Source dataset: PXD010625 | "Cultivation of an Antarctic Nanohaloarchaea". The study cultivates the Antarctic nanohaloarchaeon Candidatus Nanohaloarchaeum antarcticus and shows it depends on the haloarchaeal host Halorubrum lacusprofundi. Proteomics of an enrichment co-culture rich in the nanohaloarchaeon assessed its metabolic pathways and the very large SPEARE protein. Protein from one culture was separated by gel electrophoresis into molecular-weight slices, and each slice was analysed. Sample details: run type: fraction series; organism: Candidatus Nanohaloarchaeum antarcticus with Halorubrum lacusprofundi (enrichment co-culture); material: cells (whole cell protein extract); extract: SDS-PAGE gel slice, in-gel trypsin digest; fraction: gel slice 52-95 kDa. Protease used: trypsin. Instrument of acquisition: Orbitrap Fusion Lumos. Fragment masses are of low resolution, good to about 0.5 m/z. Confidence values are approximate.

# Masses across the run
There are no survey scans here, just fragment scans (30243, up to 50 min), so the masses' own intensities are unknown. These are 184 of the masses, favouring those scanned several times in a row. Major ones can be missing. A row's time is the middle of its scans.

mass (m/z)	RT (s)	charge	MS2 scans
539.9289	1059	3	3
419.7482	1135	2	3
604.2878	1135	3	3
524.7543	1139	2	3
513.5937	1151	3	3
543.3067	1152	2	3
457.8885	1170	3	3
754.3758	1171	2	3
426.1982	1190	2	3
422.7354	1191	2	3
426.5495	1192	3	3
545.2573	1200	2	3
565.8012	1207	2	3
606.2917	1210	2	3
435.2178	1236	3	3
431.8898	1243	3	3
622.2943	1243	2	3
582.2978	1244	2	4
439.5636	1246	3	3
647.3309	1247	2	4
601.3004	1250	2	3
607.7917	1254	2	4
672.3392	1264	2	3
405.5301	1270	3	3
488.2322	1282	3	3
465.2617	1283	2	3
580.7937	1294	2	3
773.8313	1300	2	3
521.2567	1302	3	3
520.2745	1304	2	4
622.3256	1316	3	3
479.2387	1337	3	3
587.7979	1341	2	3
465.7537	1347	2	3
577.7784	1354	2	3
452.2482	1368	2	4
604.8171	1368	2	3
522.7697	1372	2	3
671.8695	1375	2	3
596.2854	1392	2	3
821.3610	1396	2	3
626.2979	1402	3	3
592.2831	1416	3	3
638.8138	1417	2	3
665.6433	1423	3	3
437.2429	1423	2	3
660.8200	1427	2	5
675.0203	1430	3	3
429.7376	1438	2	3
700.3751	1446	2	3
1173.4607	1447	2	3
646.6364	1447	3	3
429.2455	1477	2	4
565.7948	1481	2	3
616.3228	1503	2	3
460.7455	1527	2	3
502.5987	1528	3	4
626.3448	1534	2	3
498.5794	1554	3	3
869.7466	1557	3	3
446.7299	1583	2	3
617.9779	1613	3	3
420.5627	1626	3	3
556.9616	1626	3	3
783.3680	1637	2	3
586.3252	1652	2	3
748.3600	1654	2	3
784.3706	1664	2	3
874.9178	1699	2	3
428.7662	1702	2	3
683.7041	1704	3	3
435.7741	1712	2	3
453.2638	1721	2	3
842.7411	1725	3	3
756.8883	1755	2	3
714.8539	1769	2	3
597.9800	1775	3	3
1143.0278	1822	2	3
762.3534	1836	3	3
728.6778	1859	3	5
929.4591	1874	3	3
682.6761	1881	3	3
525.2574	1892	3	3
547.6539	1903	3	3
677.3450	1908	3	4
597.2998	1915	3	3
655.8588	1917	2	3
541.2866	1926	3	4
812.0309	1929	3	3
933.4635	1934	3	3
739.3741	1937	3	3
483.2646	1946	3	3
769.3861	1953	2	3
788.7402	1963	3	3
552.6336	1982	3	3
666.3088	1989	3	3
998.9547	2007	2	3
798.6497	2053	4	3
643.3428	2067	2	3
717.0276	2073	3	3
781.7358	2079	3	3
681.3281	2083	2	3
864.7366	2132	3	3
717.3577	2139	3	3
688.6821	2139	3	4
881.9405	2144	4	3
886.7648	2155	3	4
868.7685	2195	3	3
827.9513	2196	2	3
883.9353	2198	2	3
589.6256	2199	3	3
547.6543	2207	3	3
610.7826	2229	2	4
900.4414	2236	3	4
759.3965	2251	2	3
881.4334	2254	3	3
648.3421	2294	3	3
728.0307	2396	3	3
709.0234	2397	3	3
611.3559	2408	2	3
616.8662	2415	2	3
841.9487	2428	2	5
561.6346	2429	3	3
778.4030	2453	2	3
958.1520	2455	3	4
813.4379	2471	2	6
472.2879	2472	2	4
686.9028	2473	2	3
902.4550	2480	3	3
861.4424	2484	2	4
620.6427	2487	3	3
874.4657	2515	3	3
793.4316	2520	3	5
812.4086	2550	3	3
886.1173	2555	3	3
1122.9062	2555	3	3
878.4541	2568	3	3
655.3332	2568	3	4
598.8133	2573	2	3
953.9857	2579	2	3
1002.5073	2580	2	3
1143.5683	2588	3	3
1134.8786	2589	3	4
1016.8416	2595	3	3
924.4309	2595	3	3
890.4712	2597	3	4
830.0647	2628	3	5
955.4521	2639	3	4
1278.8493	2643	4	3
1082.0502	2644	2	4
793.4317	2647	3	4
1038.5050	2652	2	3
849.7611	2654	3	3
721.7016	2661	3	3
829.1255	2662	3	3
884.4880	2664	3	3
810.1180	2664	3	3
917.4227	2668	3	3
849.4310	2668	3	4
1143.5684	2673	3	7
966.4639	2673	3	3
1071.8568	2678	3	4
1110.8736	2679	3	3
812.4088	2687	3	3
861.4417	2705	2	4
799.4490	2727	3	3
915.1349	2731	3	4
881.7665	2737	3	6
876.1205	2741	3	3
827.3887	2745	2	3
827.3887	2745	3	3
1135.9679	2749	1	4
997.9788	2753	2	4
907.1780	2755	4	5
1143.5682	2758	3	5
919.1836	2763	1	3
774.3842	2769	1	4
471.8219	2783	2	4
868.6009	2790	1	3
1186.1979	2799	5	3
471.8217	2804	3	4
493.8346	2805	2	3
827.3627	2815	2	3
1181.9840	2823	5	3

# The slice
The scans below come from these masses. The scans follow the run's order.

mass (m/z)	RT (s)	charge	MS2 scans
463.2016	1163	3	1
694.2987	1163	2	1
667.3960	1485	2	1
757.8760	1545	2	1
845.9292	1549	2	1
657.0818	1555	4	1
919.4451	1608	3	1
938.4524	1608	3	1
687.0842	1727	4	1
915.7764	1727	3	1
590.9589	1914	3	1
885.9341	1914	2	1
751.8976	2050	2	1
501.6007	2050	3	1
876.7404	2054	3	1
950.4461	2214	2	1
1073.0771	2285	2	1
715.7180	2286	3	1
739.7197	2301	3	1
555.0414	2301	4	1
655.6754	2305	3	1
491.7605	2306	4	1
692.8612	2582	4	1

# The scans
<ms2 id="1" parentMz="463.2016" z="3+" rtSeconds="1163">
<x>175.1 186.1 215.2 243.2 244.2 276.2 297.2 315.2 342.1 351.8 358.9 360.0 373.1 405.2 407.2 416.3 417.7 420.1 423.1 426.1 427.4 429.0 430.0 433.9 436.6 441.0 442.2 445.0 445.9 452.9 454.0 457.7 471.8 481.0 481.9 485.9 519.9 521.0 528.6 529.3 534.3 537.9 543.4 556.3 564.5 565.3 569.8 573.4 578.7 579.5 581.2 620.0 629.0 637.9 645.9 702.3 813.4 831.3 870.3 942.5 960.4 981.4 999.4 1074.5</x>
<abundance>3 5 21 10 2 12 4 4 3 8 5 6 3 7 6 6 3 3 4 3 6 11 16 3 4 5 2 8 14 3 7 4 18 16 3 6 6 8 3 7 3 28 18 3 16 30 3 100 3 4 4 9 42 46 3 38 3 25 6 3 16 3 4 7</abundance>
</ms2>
Peak identities:
y1: 175.1
y2: 276.2
y3: 405.2
y4: 565.3
y5: 702.3
y5²⁺: 351.8
y6: 831.3
y6²⁺: 416.3
y7: 960.4
y7²⁺: 481.0
y8: 1074.5
y8²⁺: 537.9
y9²⁺: 573.4
y10²⁺: 637.9
b2: 243.2
y6-H2O: 813.4
y7-H2O: 942.5
y7-H2O²⁺: 471.8
y9-H2O²⁺: 564.5
y10-H2O²⁺: 629.0
a2: 215.2
First choice: LEANEEHC(+57.02)ETR (prob. 99%)

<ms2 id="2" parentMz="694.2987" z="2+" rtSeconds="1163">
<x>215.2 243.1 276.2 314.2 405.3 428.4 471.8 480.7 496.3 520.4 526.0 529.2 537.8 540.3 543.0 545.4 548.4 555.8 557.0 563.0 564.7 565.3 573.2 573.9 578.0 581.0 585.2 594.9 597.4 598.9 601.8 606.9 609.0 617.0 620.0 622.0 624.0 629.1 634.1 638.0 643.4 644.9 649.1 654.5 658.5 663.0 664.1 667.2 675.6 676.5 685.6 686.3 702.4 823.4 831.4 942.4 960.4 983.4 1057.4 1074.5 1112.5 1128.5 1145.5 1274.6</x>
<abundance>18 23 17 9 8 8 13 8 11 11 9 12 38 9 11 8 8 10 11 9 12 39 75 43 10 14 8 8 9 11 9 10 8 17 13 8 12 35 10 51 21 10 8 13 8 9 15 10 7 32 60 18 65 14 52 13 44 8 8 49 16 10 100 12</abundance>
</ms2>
The same neutral mass as scan 1, at another charge and at about the same time. Recurring here: that scan's y5, y6, y7, y7²⁺, y8, y8²⁺, y9²⁺ and y10²⁺.
Peak identities:
y2: 276.2
y3: 405.3
y4: 565.3
y5: 702.4
y6: 831.4
y7: 960.4
y7²⁺: 480.7
y8: 1074.5
y8²⁺: 537.8
y9: 1145.5
y9²⁺: 573.2
y10: 1274.6
y10²⁺: 638.0
b2: 243.1
b3: 314.2
b4: 428.4
b7: 823.4
b8: 983.4
b9: 1112.5
y7-H2O: 942.4
y7-H2O²⁺: 471.8
y8-NH3: 1057.4
b5-NH3: 540.3
a2: 215.2
a6: 658.5
precursor-H2O²⁺: 685.6
First choice: LEANEEHC(+57.02)ETR (prob. 99%)

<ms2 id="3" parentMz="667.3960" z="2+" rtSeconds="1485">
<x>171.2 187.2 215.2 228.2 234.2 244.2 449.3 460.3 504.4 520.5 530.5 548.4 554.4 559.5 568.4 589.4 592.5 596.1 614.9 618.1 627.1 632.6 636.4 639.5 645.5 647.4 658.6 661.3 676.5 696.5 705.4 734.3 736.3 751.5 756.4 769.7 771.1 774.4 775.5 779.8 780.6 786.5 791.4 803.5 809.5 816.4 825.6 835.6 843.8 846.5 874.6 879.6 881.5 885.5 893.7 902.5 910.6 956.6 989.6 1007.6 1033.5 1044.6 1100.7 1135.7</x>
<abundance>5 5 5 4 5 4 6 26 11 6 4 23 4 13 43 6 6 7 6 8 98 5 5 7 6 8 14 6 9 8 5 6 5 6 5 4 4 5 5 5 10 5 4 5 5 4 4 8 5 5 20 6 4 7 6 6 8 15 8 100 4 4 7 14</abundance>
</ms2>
Peak identities:
y2: 234.2
y4: 460.3
y6: 696.5
y7: 809.5
y8: 910.6
y9: 1007.6
y9²⁺: 504.4
y10: 1135.7
y10²⁺: 568.4
y11²⁺: 618.1
b7: 775.5
b8: 874.6
b10: 1100.7
y7-H2O: 791.4
y9-H2O: 989.6
a2: 171.2
y5 or y10-H2O²⁺: 559.5
precursor-H2O²⁺: 658.6
First choice: VVKPTLHVPESK (prob. 99%)

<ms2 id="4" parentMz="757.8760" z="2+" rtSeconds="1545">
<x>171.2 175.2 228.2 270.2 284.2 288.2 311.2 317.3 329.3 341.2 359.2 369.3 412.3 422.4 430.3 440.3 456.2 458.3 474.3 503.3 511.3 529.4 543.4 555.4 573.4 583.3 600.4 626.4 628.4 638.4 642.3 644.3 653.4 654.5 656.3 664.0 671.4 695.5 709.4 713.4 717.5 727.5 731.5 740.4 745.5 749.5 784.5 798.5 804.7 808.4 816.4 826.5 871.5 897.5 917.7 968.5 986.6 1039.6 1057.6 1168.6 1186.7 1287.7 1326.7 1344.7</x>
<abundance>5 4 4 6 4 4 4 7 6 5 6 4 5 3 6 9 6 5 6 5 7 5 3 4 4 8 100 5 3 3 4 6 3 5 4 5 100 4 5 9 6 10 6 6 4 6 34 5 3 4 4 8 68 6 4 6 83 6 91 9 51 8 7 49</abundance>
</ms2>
Peak identities:
y1: 175.2
y3: 317.3
y5: 503.3
y6: 600.4
y7: 671.4
y8: 784.5
y9: 871.5
y10: 986.6
y11: 1057.6
y12: 1186.7
y13: 1287.7
y14: 1344.7
b2: 171.2
b4: 329.3
b5: 458.3
b6: 529.4
b7: 644.3
b8: 731.5
y6-NH3: 583.3
y7-H2O: 653.4
y10-H2O: 968.5
y11-H2O: 1039.6
y12-H2O: 1168.6
y14-H2O: 1326.7
b4-H2O: 311.2
b5-H2O: 440.3
b6-H2O: 511.3
b7-H2O: 626.4
b8-H2O: 713.4
b9-H2O: 826.5
b10-H2O: 897.5
a5: 430.3
First choice: AVGTEADSIAPGEAAR (prob. 99%)

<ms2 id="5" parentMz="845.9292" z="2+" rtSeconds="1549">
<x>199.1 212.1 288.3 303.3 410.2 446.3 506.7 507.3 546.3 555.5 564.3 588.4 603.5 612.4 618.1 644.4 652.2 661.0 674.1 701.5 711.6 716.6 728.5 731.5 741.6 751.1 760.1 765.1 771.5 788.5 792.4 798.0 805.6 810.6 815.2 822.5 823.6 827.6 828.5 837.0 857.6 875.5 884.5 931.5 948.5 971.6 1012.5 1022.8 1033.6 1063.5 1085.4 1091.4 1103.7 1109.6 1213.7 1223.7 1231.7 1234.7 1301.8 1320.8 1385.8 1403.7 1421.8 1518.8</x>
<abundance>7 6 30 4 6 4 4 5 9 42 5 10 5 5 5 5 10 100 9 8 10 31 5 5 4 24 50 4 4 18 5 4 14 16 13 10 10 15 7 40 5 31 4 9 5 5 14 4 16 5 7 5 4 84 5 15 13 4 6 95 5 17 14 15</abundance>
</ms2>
Peak identities:
y2: 288.3
y6: 588.4
y7: 701.5
y8: 788.5
y9: 875.5
y10: 1012.5
y11: 1109.6
y11²⁺: 555.5
y12: 1223.7
y12²⁺: 612.4
y13: 1320.8
y13²⁺: 661.0
y14: 1421.8
y14²⁺: 711.6
y15: 1518.8
y15²⁺: 760.1
y16²⁺: 810.6
b11: 1103.7
b13: 1231.7
b15: 1403.7
y8-NH3: 771.5
y9-H2O: 857.6
y11-H2O²⁺: 546.3
y15-H2O²⁺: 751.1
b6-H2O: 564.3
b13-H2O: 1213.7
b15-H2O: 1385.8
precursor-H2O²⁺: 837.0
First choice: ATPTPNPHSSLGAGDLR (prob. 99%)

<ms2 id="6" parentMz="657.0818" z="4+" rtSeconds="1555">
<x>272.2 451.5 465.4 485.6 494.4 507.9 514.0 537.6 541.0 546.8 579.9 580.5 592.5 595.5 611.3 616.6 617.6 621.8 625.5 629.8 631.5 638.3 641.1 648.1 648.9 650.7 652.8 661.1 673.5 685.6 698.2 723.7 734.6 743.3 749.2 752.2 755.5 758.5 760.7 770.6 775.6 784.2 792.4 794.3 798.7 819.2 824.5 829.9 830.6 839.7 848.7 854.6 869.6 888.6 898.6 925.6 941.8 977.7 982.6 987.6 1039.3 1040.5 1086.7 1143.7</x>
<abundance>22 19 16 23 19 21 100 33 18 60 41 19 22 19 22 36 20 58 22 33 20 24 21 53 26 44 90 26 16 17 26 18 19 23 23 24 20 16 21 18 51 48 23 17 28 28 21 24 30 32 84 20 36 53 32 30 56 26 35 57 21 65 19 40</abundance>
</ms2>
Peak identities:
y7: 775.6
y8: 888.6
y9: 987.6
y9²⁺: 494.4
y10: 1086.7
y11: 1143.7
y12²⁺: 641.1
y13²⁺: 698.2
y14²⁺: 755.5
y15²⁺: 784.2
y16²⁺: 848.7
y18²⁺: 941.8
b8²⁺: 465.4
b14³⁺: 514.0
b15³⁺: 546.8
b16³⁺: 579.9
b17²⁺: 925.6
b18²⁺: 982.6
b19²⁺: 1039.3
y7-NH3: 758.5
precursor-H2O⁴⁺: 652.8
First choice: HNEKYASVEGDNHGVVLNLESGKK via the M+1 peak (prob. 95%)

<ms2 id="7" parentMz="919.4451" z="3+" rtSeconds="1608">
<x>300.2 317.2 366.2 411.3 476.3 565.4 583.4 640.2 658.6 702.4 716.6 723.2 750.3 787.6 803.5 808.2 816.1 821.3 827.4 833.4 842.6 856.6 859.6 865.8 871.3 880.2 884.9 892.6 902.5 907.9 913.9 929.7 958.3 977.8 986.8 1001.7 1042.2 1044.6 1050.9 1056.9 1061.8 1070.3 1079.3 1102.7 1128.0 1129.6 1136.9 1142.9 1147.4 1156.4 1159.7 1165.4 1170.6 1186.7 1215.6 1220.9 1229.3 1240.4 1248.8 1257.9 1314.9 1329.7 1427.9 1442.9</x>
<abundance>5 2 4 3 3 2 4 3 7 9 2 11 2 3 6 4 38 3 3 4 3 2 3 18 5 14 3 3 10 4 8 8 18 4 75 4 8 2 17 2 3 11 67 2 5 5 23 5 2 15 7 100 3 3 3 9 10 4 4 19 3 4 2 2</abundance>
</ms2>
Peak identities:
y4: 476.3
y6: 702.4
y7: 803.5
y8: 902.5
y9: 1001.7
y10: 1102.7
y11: 1159.7
y13²⁺: 723.2
y14²⁺: 787.6
y15²⁺: 816.1
y16²⁺: 865.8
y17²⁺: 929.7
y18²⁺: 958.3
y19²⁺: 986.8
y20²⁺: 1050.9
y21²⁺: 1079.3
y22²⁺: 1136.9
y23²⁺: 1165.4
y24²⁺: 1229.3
y25²⁺: 1257.9
y26²⁺: 1314.9
b4: 300.2
y13-NH3: 1427.9
y21-H2O²⁺: 1070.3
y23-H2O²⁺: 1156.4
b5-NH3: 411.3
b8-NH3: 640.2
precursor-H2O³⁺: 913.9
First choice: GANGQGDGQGGQVGEERGTVVTPEITSR (prob. 99%)

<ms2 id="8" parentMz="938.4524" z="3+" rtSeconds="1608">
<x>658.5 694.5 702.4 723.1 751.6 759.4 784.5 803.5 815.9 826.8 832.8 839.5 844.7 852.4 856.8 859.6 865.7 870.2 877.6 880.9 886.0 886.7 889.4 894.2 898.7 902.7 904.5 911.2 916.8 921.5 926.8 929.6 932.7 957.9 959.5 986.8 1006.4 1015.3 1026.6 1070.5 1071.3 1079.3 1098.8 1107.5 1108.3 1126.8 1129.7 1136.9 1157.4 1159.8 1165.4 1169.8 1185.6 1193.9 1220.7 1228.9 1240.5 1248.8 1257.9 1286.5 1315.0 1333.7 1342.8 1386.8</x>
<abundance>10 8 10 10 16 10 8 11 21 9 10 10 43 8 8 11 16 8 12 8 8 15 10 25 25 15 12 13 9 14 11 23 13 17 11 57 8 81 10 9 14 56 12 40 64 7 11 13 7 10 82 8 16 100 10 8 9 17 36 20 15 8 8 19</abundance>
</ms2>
Peak identities:
y6: 702.4
y7: 803.5
y8: 902.7
y11: 1159.8
y13²⁺: 751.6
y14²⁺: 815.9
y15²⁺: 844.7
y16²⁺: 894.2
y18²⁺: 986.8
y19²⁺: 1015.3
y20²⁺: 1079.3
y21²⁺: 1107.5
y22²⁺: 1165.4
y23²⁺: 1193.9
y24²⁺: 1257.9
y25²⁺: 1286.5
b13: 1126.8
b18²⁺: 856.8
b24²⁺: 1169.8
precursor-H2O³⁺: 932.7
First choice: GANGQGDGQGGQVGEE(+57.02)RGTVVTPEITSR (prob. 45%) or GANGQGDGQGGQVGE(+57.02)ERGTVVTPEITSR (prob. 25%)

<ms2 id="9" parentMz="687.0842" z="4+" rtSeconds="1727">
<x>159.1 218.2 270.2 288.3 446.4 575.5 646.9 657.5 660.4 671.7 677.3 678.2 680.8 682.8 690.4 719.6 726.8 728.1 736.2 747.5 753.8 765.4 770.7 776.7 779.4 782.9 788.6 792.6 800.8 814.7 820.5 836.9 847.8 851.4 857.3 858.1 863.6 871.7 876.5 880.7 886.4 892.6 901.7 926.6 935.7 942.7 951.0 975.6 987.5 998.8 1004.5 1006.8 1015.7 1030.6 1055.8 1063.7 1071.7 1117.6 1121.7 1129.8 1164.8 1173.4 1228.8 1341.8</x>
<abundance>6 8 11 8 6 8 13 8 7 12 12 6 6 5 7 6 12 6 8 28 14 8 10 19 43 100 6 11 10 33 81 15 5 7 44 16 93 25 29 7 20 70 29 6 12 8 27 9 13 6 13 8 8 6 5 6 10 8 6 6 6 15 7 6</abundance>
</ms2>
Peak identities:
y2: 218.2
y4: 446.4
y5: 575.5
y6: 690.4
y7: 747.5
y8: 876.5
y9: 1004.5
y10: 1117.6
y14²⁺: 779.4
y15²⁺: 836.9
y16²⁺: 901.7
y17²⁺: 951.0
y18³⁺: 677.3
y20²⁺: 1129.8
y20³⁺: 753.8
y21²⁺: 1173.4
y22³⁺: 820.5
y23³⁺: 863.6
b2: 159.1
b14²⁺: 765.4
b15²⁺: 814.7
b16²⁺: 871.7
b17²⁺: 935.7
b22³⁺: 800.8
y9-NH3: 987.5
y14-H2O²⁺: 770.7
y19-H2O²⁺: 1063.7
y23-H2O³⁺: 857.3
b3-H2O: 270.2
precursor-H2O⁴⁺: 682.8
First choice: ASEISNDKVEDARNVLQEGDEVEAK (prob. 99%)

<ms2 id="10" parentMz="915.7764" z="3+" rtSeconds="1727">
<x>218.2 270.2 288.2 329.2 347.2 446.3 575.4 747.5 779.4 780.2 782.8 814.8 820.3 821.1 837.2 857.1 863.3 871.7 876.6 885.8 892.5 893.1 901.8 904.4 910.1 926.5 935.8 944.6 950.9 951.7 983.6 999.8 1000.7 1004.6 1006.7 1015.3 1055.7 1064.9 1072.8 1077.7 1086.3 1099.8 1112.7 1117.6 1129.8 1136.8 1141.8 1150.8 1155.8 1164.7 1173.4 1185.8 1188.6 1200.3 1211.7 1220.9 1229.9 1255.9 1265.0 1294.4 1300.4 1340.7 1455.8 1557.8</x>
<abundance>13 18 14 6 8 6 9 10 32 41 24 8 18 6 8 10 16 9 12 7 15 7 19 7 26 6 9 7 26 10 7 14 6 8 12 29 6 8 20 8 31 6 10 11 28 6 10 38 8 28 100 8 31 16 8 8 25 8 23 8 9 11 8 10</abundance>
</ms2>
Same neutral mass as scan 9, in a different charge state and at about the same time. The peaks in common include that scan's y10, y14²⁺, y15²⁺, y16²⁺, y17²⁺, y20²⁺, y21²⁺ and y22³⁺.
Peak identities:
y2: 218.2
y3: 347.2
y4: 446.3
y5: 575.4
y7: 747.5
y8: 876.6
y9: 1004.6
y10: 1117.6
y14: 1557.8
y14²⁺: 779.4
y15²⁺: 837.2
y16²⁺: 901.8
y17²⁺: 950.9
y18²⁺: 1015.3
y19²⁺: 1072.8
y20²⁺: 1129.8
y21²⁺: 1173.4
y22²⁺: 1229.9
y22³⁺: 820.3
y23²⁺: 1294.4
b3: 288.2
b9: 944.6
b11: 1188.6
b16²⁺: 871.7
b17²⁺: 935.8
b20²⁺: 1086.3
b21²⁺: 1150.8
b22²⁺: 1200.3
b23²⁺: 1265.0
b24²⁺: 1300.4
y3-H2O: 329.2
b3-H2O: 270.2
b10-H2O: 1055.7
b21-H2O²⁺: 1141.8
b23-H2O²⁺: 1255.9
y24³⁺ or y16-H2O²⁺: 892.5
precursor-H2O³⁺: 910.1
First choice: ASEISNDKVEDARNVLQEGDEVEAK (prob. 99%)

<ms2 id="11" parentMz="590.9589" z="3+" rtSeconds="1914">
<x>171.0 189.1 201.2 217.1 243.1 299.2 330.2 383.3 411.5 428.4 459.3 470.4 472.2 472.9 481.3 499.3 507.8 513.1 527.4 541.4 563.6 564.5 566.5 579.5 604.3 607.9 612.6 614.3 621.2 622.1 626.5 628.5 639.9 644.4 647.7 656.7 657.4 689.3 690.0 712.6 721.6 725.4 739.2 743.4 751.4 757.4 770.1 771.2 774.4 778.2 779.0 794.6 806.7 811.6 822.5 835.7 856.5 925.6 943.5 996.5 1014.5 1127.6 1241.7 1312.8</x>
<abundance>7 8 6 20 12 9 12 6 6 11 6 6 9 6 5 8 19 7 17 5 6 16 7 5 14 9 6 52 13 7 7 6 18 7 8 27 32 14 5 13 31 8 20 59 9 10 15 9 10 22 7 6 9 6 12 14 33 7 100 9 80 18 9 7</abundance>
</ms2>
Peak identities:
y3: 383.3
y4: 470.4
y5: 527.4
y6: 614.3
y7: 743.4
y8: 856.5
y9: 943.5
y9²⁺: 472.2
y10: 1014.5
y10²⁺: 507.8
y11: 1127.6
y11²⁺: 564.5
y12: 1241.7
y12²⁺: 621.2
y13: 1312.8
y13²⁺: 656.7
y14²⁺: 721.6
y14³⁺: 481.3
y15²⁺: 778.2
y16²⁺: 835.7
b2: 217.1
b3: 330.2
b4: 459.3
b6: 644.4
b7: 757.4
b11²⁺: 579.5
y7-H2O: 725.4
y9-H2O: 925.6
y10-H2O: 996.5
y14-H2O²⁺: 712.6
b6-H2O: 626.5
a2: 189.1
First choice: TDLEANLASLESGSHAR (prob. 99%)

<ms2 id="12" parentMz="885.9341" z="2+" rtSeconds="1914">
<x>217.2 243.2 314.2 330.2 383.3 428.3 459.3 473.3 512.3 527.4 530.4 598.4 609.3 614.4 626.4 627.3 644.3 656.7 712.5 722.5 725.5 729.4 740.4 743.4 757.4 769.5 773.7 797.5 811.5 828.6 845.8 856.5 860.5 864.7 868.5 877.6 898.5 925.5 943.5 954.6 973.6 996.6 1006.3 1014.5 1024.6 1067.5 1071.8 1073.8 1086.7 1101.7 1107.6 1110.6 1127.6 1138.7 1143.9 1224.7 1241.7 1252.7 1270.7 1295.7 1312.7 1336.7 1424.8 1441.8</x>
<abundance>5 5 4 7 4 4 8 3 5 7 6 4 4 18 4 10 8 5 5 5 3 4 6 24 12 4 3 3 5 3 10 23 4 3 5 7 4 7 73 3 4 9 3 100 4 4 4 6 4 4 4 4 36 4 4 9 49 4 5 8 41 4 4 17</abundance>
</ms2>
Same neutral mass as scan 11, at another charge and at about the same time. Recurring here: that scan's y6, y7, y8, y9, y10, y11, y12 and y13.
Peak identities:
y3: 383.3
y5: 527.4
y6: 614.4
y7: 743.4
y8: 856.5
y9: 943.5
y10: 1014.5
y11: 1127.6
y12: 1241.7
y13: 1312.7
y14: 1441.8
b2: 217.2
b3: 330.2
b4: 459.3
b5: 530.4
b6: 644.3
b7: 757.4
b8: 828.6
y7-H2O: 725.5
y9-H2O: 925.5
y10-H2O: 996.6
y11-NH3: 1110.6
y12-NH3: 1224.7
y13-NH3: 1295.7
y14-NH3: 1424.8
b5-H2O: 512.3
b6-H2O: 626.4
b6-NH3: 627.3
b7-NH3: 740.4
b8-NH3: 811.5
b9-NH3: 898.5
a7: 729.4
First choice: TDLEANLASLESGSHAR (prob. 99%)

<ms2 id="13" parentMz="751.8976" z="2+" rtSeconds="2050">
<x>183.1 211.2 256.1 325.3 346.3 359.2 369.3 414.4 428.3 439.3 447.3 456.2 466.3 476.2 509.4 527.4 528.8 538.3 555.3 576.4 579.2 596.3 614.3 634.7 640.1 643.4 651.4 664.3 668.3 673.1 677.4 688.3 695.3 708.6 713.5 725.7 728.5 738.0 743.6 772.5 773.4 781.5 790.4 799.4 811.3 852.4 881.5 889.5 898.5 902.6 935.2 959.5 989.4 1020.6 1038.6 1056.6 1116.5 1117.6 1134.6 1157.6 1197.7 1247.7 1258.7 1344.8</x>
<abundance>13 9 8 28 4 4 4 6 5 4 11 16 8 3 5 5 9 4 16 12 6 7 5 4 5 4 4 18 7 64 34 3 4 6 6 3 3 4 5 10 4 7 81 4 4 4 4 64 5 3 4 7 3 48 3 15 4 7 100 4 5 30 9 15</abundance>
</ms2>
Peak identities:
y4: 346.3
y5: 447.3
y6: 576.4
y7: 677.4
y8: 790.4
y9: 889.5
y10: 1020.6
y11: 1134.6
y12: 1247.7
y13: 1344.8
y13²⁺: 673.1
y14²⁺: 708.6
b3: 256.1
b4: 369.3
b6: 614.3
b7: 713.5
b10: 1056.6
b11: 1157.6
y8-H2O: 772.5
y11-H2O: 1116.5
y11-NH3: 1117.6
b5-NH3: 466.3
b6-H2O: 596.3
b7-H2O: 695.3
b10-H2O: 1038.6
b12-NH3: 1197.7
First choice: SAPLNMVLTETGAAK (prob. 99%)

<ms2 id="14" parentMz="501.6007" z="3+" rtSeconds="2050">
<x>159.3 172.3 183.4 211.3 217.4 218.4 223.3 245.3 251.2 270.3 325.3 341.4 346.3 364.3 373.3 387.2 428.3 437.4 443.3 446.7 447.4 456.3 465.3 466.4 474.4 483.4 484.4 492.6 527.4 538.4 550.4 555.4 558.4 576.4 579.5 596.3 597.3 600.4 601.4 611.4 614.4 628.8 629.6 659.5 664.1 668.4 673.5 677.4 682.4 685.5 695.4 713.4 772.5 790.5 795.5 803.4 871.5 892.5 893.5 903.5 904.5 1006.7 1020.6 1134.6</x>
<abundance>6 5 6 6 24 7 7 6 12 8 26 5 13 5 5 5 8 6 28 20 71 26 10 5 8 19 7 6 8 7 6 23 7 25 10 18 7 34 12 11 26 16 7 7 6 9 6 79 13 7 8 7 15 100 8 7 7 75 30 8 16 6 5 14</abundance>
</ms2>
Same neutral mass as scan 13, in a different charge state and at about the same time. The peaks in common include scan 13's b7, y4, y5, y6, y7, y8, y10 and y11.
Peak identities:
y4: 346.3
y5: 447.4
y6: 576.4
y7: 677.4
y8: 790.5
y10: 1020.6
y11: 1134.6
b2: 159.3
b5: 483.4
b6: 614.4
b7: 713.4
b11²⁺: 579.5
y6-H2O: 558.4
y8-H2O: 772.5
b5-H2O: 465.3
b6-H2O: 596.3
b7-H2O: 695.4
b5 13C: 484.4
First choice: SAPLNMVLTETGAAK (prob. 99%)

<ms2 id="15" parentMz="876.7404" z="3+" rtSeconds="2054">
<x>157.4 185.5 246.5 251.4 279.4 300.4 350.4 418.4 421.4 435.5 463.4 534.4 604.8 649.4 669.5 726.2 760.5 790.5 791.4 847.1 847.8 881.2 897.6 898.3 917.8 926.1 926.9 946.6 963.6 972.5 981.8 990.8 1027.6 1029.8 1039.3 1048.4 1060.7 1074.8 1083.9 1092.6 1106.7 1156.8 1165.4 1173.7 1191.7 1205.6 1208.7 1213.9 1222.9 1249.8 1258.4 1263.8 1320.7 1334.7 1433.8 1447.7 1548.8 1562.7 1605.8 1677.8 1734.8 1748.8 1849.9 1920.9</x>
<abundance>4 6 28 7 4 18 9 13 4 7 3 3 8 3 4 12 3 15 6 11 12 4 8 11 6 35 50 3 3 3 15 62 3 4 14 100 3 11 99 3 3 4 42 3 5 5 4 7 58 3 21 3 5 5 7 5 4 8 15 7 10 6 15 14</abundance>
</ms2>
Peak identities:
y2: 246.5
y4: 418.4
y9: 946.6
y11: 1208.7
y12²⁺: 669.5
y13²⁺: 726.2
y14²⁺: 790.5
y15²⁺: 847.1
y16²⁺: 897.6
y17²⁺: 926.1
y18²⁺: 990.8
y19²⁺: 1048.4
y20²⁺: 1083.9
y21²⁺: 1165.4
y22²⁺: 1222.9
y23²⁺: 1258.4
b2: 185.5
b3: 300.4
b4: 463.4
b5: 534.4
b6: 649.4
y10-H2O: 1027.6
y11-NH3: 1191.7
y12-NH3: 1320.7
y13-NH3: 1433.8
y14-NH3: 1562.7
y18-H2O²⁺: 981.8
y19-H2O²⁺: 1039.3
y20-H2O²⁺: 1074.8
y22-H2O²⁺: 1213.9
a4: 435.5
First choice: LADYADEGTIELEYVGERADGDAR (prob. 99%)

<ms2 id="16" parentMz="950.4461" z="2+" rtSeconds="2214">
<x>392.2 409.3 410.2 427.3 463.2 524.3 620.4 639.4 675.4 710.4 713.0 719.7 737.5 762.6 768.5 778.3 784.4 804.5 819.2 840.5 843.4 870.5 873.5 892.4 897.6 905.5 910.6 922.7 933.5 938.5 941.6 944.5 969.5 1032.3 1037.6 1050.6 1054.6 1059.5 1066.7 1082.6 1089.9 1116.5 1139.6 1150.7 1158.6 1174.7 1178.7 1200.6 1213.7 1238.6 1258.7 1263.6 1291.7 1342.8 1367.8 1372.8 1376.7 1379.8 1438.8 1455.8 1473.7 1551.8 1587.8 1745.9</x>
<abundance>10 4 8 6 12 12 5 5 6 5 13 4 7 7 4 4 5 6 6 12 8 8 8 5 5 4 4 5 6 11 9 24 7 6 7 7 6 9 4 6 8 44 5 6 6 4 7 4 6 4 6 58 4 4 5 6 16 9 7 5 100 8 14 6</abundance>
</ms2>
Peak identities:
y5: 639.4
y6: 710.4
y7: 873.5
y8: 944.5
y9: 1059.5
y10: 1116.5
y11: 1263.6
y13: 1473.7
y13²⁺: 737.5
y14: 1587.8
y16: 1745.9
b5: 427.3
b8: 784.4
y13-H2O: 1455.8
b5-H2O: 409.3
b5-NH3: 410.2
b7-NH3: 620.4
b10-H2O: 938.5
b6 or y4: 524.3
y12 or b14: 1376.7
precursor-H2O²⁺: 941.6
First choice: GPGTNPIFGDAYADFTTR (prob. 99%)

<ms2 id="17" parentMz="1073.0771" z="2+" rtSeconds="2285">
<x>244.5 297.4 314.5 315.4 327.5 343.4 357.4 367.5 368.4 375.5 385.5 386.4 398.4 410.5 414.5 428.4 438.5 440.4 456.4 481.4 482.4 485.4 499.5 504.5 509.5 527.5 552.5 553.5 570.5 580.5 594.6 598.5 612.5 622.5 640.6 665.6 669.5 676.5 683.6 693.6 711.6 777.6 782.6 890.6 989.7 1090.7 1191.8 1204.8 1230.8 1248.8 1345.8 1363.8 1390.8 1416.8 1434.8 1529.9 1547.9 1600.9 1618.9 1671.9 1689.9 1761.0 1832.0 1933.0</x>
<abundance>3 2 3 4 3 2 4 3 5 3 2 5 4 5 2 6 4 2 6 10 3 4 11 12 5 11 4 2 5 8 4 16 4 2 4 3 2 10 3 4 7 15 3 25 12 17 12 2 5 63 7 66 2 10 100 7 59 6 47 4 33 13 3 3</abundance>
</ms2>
Peak identities:
y3: 375.5
y4: 504.5
y6: 676.5
y7: 777.6
y8: 890.6
y9: 989.7
y10: 1090.7
y11: 1191.8
y12: 1248.8
y13: 1363.8
y14: 1434.8
y15: 1547.9
y16: 1618.9
y17: 1689.9
y18: 1761.0
y19: 1832.0
b3: 314.5
b4: 385.5
b5: 456.4
b6: 527.5
b7: 598.5
b8: 711.6
b9: 782.6
y12-H2O: 1230.8
y13-H2O: 1345.8
y14-H2O: 1416.8
y15-H2O: 1529.9
y16-H2O: 1600.9
y17-H2O: 1671.9
b4-H2O: 367.5
b4-NH3: 368.4
b5-H2O: 438.5
b6-H2O: 509.5
b7-H2O: 580.5
b8-H2O: 693.6
a5: 428.4
a6: 499.5
a7: 570.5
a8: 683.6
First choice: LVTAAAALADGTTVLTGDESLR (prob. 99%)

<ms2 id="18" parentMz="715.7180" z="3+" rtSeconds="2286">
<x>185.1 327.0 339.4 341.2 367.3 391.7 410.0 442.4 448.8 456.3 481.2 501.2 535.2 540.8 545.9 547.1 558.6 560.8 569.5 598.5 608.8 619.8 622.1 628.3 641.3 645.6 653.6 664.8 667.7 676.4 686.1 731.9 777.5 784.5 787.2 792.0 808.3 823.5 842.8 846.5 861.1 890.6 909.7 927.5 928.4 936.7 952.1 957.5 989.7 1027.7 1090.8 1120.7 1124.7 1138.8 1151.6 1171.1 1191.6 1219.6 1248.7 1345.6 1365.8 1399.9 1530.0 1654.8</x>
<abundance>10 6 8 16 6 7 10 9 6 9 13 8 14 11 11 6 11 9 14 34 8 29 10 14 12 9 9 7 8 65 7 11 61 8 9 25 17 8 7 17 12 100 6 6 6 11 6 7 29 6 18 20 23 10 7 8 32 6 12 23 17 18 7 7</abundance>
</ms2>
Same neutral mass as scan 17, in a different charge state and at about the same time. Shared peaks include that scan's b7, y6, y7, y8, y9, y10, y11 and y12.
Peak identities:
y6: 676.4
y7: 777.5
y8: 890.6
y9: 989.7
y10: 1090.8
y10²⁺: 545.9
y11: 1191.6
y12: 1248.7
b5: 456.3
b7: 598.5
b14²⁺: 628.3
b4-H2O: 367.3
b11-H2O: 936.7
b13-H2O: 1138.8
a12: 1027.7
First choice: LVTAAAALADGTTVLTGDESLR (prob. 90%)

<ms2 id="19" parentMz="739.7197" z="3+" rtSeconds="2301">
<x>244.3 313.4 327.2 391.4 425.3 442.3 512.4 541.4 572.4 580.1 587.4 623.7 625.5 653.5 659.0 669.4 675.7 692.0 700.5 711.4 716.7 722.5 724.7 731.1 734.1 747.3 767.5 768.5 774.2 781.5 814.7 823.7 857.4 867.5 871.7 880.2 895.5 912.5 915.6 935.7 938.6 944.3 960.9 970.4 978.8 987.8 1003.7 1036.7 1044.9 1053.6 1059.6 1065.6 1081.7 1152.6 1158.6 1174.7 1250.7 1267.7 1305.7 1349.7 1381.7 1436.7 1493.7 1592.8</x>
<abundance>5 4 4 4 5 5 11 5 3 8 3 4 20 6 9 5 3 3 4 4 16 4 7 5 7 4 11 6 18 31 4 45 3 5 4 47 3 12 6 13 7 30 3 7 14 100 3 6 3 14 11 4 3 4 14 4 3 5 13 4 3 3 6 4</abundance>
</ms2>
Peak identities:
y3: 425.3
y4: 512.4
y5: 625.5
y7: 781.5
y7²⁺: 391.4
y8: 912.5
y9: 1059.6
y10: 1174.7
y12²⁺: 716.7
y13²⁺: 774.2
y14²⁺: 823.7
y15²⁺: 880.2
y16²⁺: 944.3
y17²⁺: 987.8
y17³⁺: 659.0
y19²⁺: 1065.6
b3: 244.3
b6: 572.4
b11: 1158.6
b11²⁺: 580.1
b12: 1305.7
b13: 1436.7
b14: 1493.7
b14²⁺: 747.3
b15: 1592.8
y17-H2O²⁺: 978.8
b5-NH3: 442.3
First choice: SGVSQLVDRTDFMGVLSHLR (prob. 99%)

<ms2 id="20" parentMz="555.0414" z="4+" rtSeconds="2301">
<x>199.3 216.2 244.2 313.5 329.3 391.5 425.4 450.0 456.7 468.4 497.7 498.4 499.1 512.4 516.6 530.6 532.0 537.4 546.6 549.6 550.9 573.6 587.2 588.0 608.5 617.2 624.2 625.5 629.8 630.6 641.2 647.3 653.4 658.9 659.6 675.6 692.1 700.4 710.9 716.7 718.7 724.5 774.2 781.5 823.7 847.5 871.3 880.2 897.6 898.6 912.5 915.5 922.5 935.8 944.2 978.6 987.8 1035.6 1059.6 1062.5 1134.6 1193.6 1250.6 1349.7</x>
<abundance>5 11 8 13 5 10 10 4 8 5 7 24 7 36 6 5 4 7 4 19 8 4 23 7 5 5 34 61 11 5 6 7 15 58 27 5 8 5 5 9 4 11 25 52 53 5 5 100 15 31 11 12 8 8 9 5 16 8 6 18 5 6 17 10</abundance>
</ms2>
Same neutral mass as scan 19, in a different charge state and at about the same time. The peaks in common include that scan's y9, y12²⁺, y13²⁺, y14²⁺, y15²⁺, y16²⁺, y17²⁺ and y17³⁺.
Peak identities:
y3: 425.4
y4: 512.4
y5: 625.5
y5²⁺: 313.5
y6: 724.5
y7: 781.5
y7²⁺: 391.5
y8: 912.5
y9: 1059.6
y9²⁺: 530.6
y12²⁺: 716.7
y13²⁺: 774.2
y14²⁺: 823.7
y14³⁺: 549.6
y15²⁺: 880.2
y15³⁺: 587.2
y16²⁺: 944.2
y17²⁺: 987.8
y17³⁺: 658.9
y18³⁺: 692.1
b3: 244.2
y17-H2O²⁺: 978.6
a3: 216.2
b12²⁺ or b7-H2O: 653.4
First choice: SGVSQLVDRTDFMGVLSHLR (prob. 99%)

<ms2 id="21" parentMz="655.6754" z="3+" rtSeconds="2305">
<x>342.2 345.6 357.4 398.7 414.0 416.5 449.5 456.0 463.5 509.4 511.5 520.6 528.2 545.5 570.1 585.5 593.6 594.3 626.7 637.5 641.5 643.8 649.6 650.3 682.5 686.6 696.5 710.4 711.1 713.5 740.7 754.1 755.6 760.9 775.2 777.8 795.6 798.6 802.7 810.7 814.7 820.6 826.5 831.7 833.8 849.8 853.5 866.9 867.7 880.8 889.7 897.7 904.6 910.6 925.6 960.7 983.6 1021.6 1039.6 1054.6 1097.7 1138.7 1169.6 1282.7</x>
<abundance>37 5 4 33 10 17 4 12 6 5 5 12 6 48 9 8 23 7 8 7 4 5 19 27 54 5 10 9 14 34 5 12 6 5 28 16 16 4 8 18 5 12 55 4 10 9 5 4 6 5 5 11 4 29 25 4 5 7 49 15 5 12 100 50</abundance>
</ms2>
Peak identities:
y5: 545.5
y6: 682.5
y7: 795.6
y8: 910.6
y8²⁺: 456.0
y9: 1039.6
y9²⁺: 520.6
y10: 1138.7
y10²⁺: 570.1
y11²⁺: 626.7
y16²⁺: 889.7
y16³⁺: 593.6
b7: 713.5
b7²⁺: 357.4
b8: 826.5
b8²⁺: 414.0
b9: 925.6
b9²⁺: 463.5
b10: 1054.6
b10²⁺: 528.2
b11: 1169.6
b11²⁺: 585.5
b12: 1282.7
b13²⁺: 710.4
b14²⁺: 775.2
b15²⁺: 810.7
y9-H2O: 1021.6
y15-H2O²⁺: 802.7
b7-NH3: 696.5
a8: 798.6
precursor-H2O³⁺: 649.6
First choice: ADRLGAELVEDLHEALGR via the M+1 peak (prob. 90%)

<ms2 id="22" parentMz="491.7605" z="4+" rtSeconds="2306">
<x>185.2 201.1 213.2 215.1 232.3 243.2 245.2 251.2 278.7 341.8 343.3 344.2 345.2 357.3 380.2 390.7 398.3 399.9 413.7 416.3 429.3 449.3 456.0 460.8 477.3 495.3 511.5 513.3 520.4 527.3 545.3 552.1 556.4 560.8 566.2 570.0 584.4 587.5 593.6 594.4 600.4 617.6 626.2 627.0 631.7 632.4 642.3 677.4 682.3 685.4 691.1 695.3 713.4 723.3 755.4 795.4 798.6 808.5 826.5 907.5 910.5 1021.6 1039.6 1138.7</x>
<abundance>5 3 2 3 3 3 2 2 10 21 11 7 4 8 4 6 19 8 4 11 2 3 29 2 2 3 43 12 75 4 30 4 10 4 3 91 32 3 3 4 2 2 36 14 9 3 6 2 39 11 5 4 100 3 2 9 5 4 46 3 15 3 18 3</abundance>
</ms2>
Peak identities:
y2: 232.3
y4: 416.3
y5: 545.3
y6: 682.3
y6²⁺: 341.8
y7: 795.4
y8: 910.5
y8²⁺: 456.0
y9: 1039.6
y9²⁺: 520.4
y10: 1138.7
y10²⁺: 570.0
y11²⁺: 626.2
y12²⁺: 691.1
y17³⁺: 631.7
b3: 343.3
b5: 513.3
b6: 584.4
b7: 713.4
b7²⁺: 357.3
b8: 826.5
y5-H2O: 527.3
y10-H2O²⁺: 560.8
b5-H2O: 495.3
b6-H2O: 566.2
b7-H2O: 695.3
b8-H2O: 808.5
b9-H2O: 907.5
a6: 556.4
a7: 685.4
y4-H2O or y7²⁺: 398.3
First choice: ADRLGAELVEDLHEALGR (prob. 99%)

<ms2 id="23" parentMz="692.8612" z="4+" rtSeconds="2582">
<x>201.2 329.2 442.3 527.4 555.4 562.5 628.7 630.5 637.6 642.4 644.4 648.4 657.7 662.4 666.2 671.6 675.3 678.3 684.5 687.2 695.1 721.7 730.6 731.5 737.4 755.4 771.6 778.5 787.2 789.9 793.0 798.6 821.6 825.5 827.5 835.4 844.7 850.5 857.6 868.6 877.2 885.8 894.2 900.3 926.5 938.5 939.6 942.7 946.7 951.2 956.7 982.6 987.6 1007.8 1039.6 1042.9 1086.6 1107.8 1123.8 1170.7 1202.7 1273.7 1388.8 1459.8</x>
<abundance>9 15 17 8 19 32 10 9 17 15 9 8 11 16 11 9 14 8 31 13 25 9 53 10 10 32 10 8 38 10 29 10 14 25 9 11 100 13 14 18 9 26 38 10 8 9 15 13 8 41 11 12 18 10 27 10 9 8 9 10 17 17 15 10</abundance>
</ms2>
Peak identities:
y5: 662.4
y6: 825.5
y7: 938.5
y8: 1039.6
y9: 1202.7
y10: 1273.7
y10²⁺: 637.6
y11: 1388.8
y11²⁺: 695.1
y12: 1459.8
y12²⁺: 730.6
y13²⁺: 787.2
y14²⁺: 844.7
y15²⁺: 894.2
y16²⁺: 951.2
y17²⁺: 1007.8
y19²⁺: 1107.8
b2: 201.2
b3: 329.2
b4: 442.3
b5: 555.4
b6: 684.5
b7: 755.4
b8: 868.6
b9: 982.6
y5-H2O: 644.4
y14-H2O²⁺: 835.4
b7-H2O: 737.4
b8-H2O: 850.5
a5: 527.4
First choice: AEQIIEALNVDLADAYTLYHQLHK (prob. 99%)

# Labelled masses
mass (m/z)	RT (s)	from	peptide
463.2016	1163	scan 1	LEANEEHC(+57.02)ETR
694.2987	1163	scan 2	LEANEEHC(+57.02)ETR
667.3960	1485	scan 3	VVKPTLHVPESK
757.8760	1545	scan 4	AVGTEADSIAPGEAAR
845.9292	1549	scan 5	ATPTPNPHSSLGAGDLR
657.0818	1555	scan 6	HNEKYASVEGDNHGVVLNLESGKK via the M+1 peak
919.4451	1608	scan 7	GANGQGDGQGGQVGEERGTVVTPEITSR
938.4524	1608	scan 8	GANGQGDGQGGQVGEE(+57.02)RGTVVTPEITSR (only a guess)
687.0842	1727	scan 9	ASEISNDKVEDARNVLQEGDEVEAK
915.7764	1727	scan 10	ASEISNDKVEDARNVLQEGDEVEAK
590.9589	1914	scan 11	TDLEANLASLESGSHAR
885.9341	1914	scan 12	TDLEANLASLESGSHAR
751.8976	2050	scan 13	SAPLNMVLTETGAAK
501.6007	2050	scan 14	SAPLNMVLTETGAAK
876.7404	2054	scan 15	LADYADEGTIELEYVGERADGDAR
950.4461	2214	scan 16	GPGTNPIFGDAYADFTTR
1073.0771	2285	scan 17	LVTAAAALADGTTVLTGDESLR
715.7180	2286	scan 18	LVTAAAALADGTTVLTGDESLR
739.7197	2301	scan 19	SGVSQLVDRTDFMGVLSHLR
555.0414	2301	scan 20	SGVSQLVDRTDFMGVLSHLR
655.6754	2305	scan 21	ADRLGAELVEDLHEALGR via the M+1 peak
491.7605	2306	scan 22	ADRLGAELVEDLHEALGR
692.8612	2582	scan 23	AEQIIEALNVDLADAYTLYHQLHK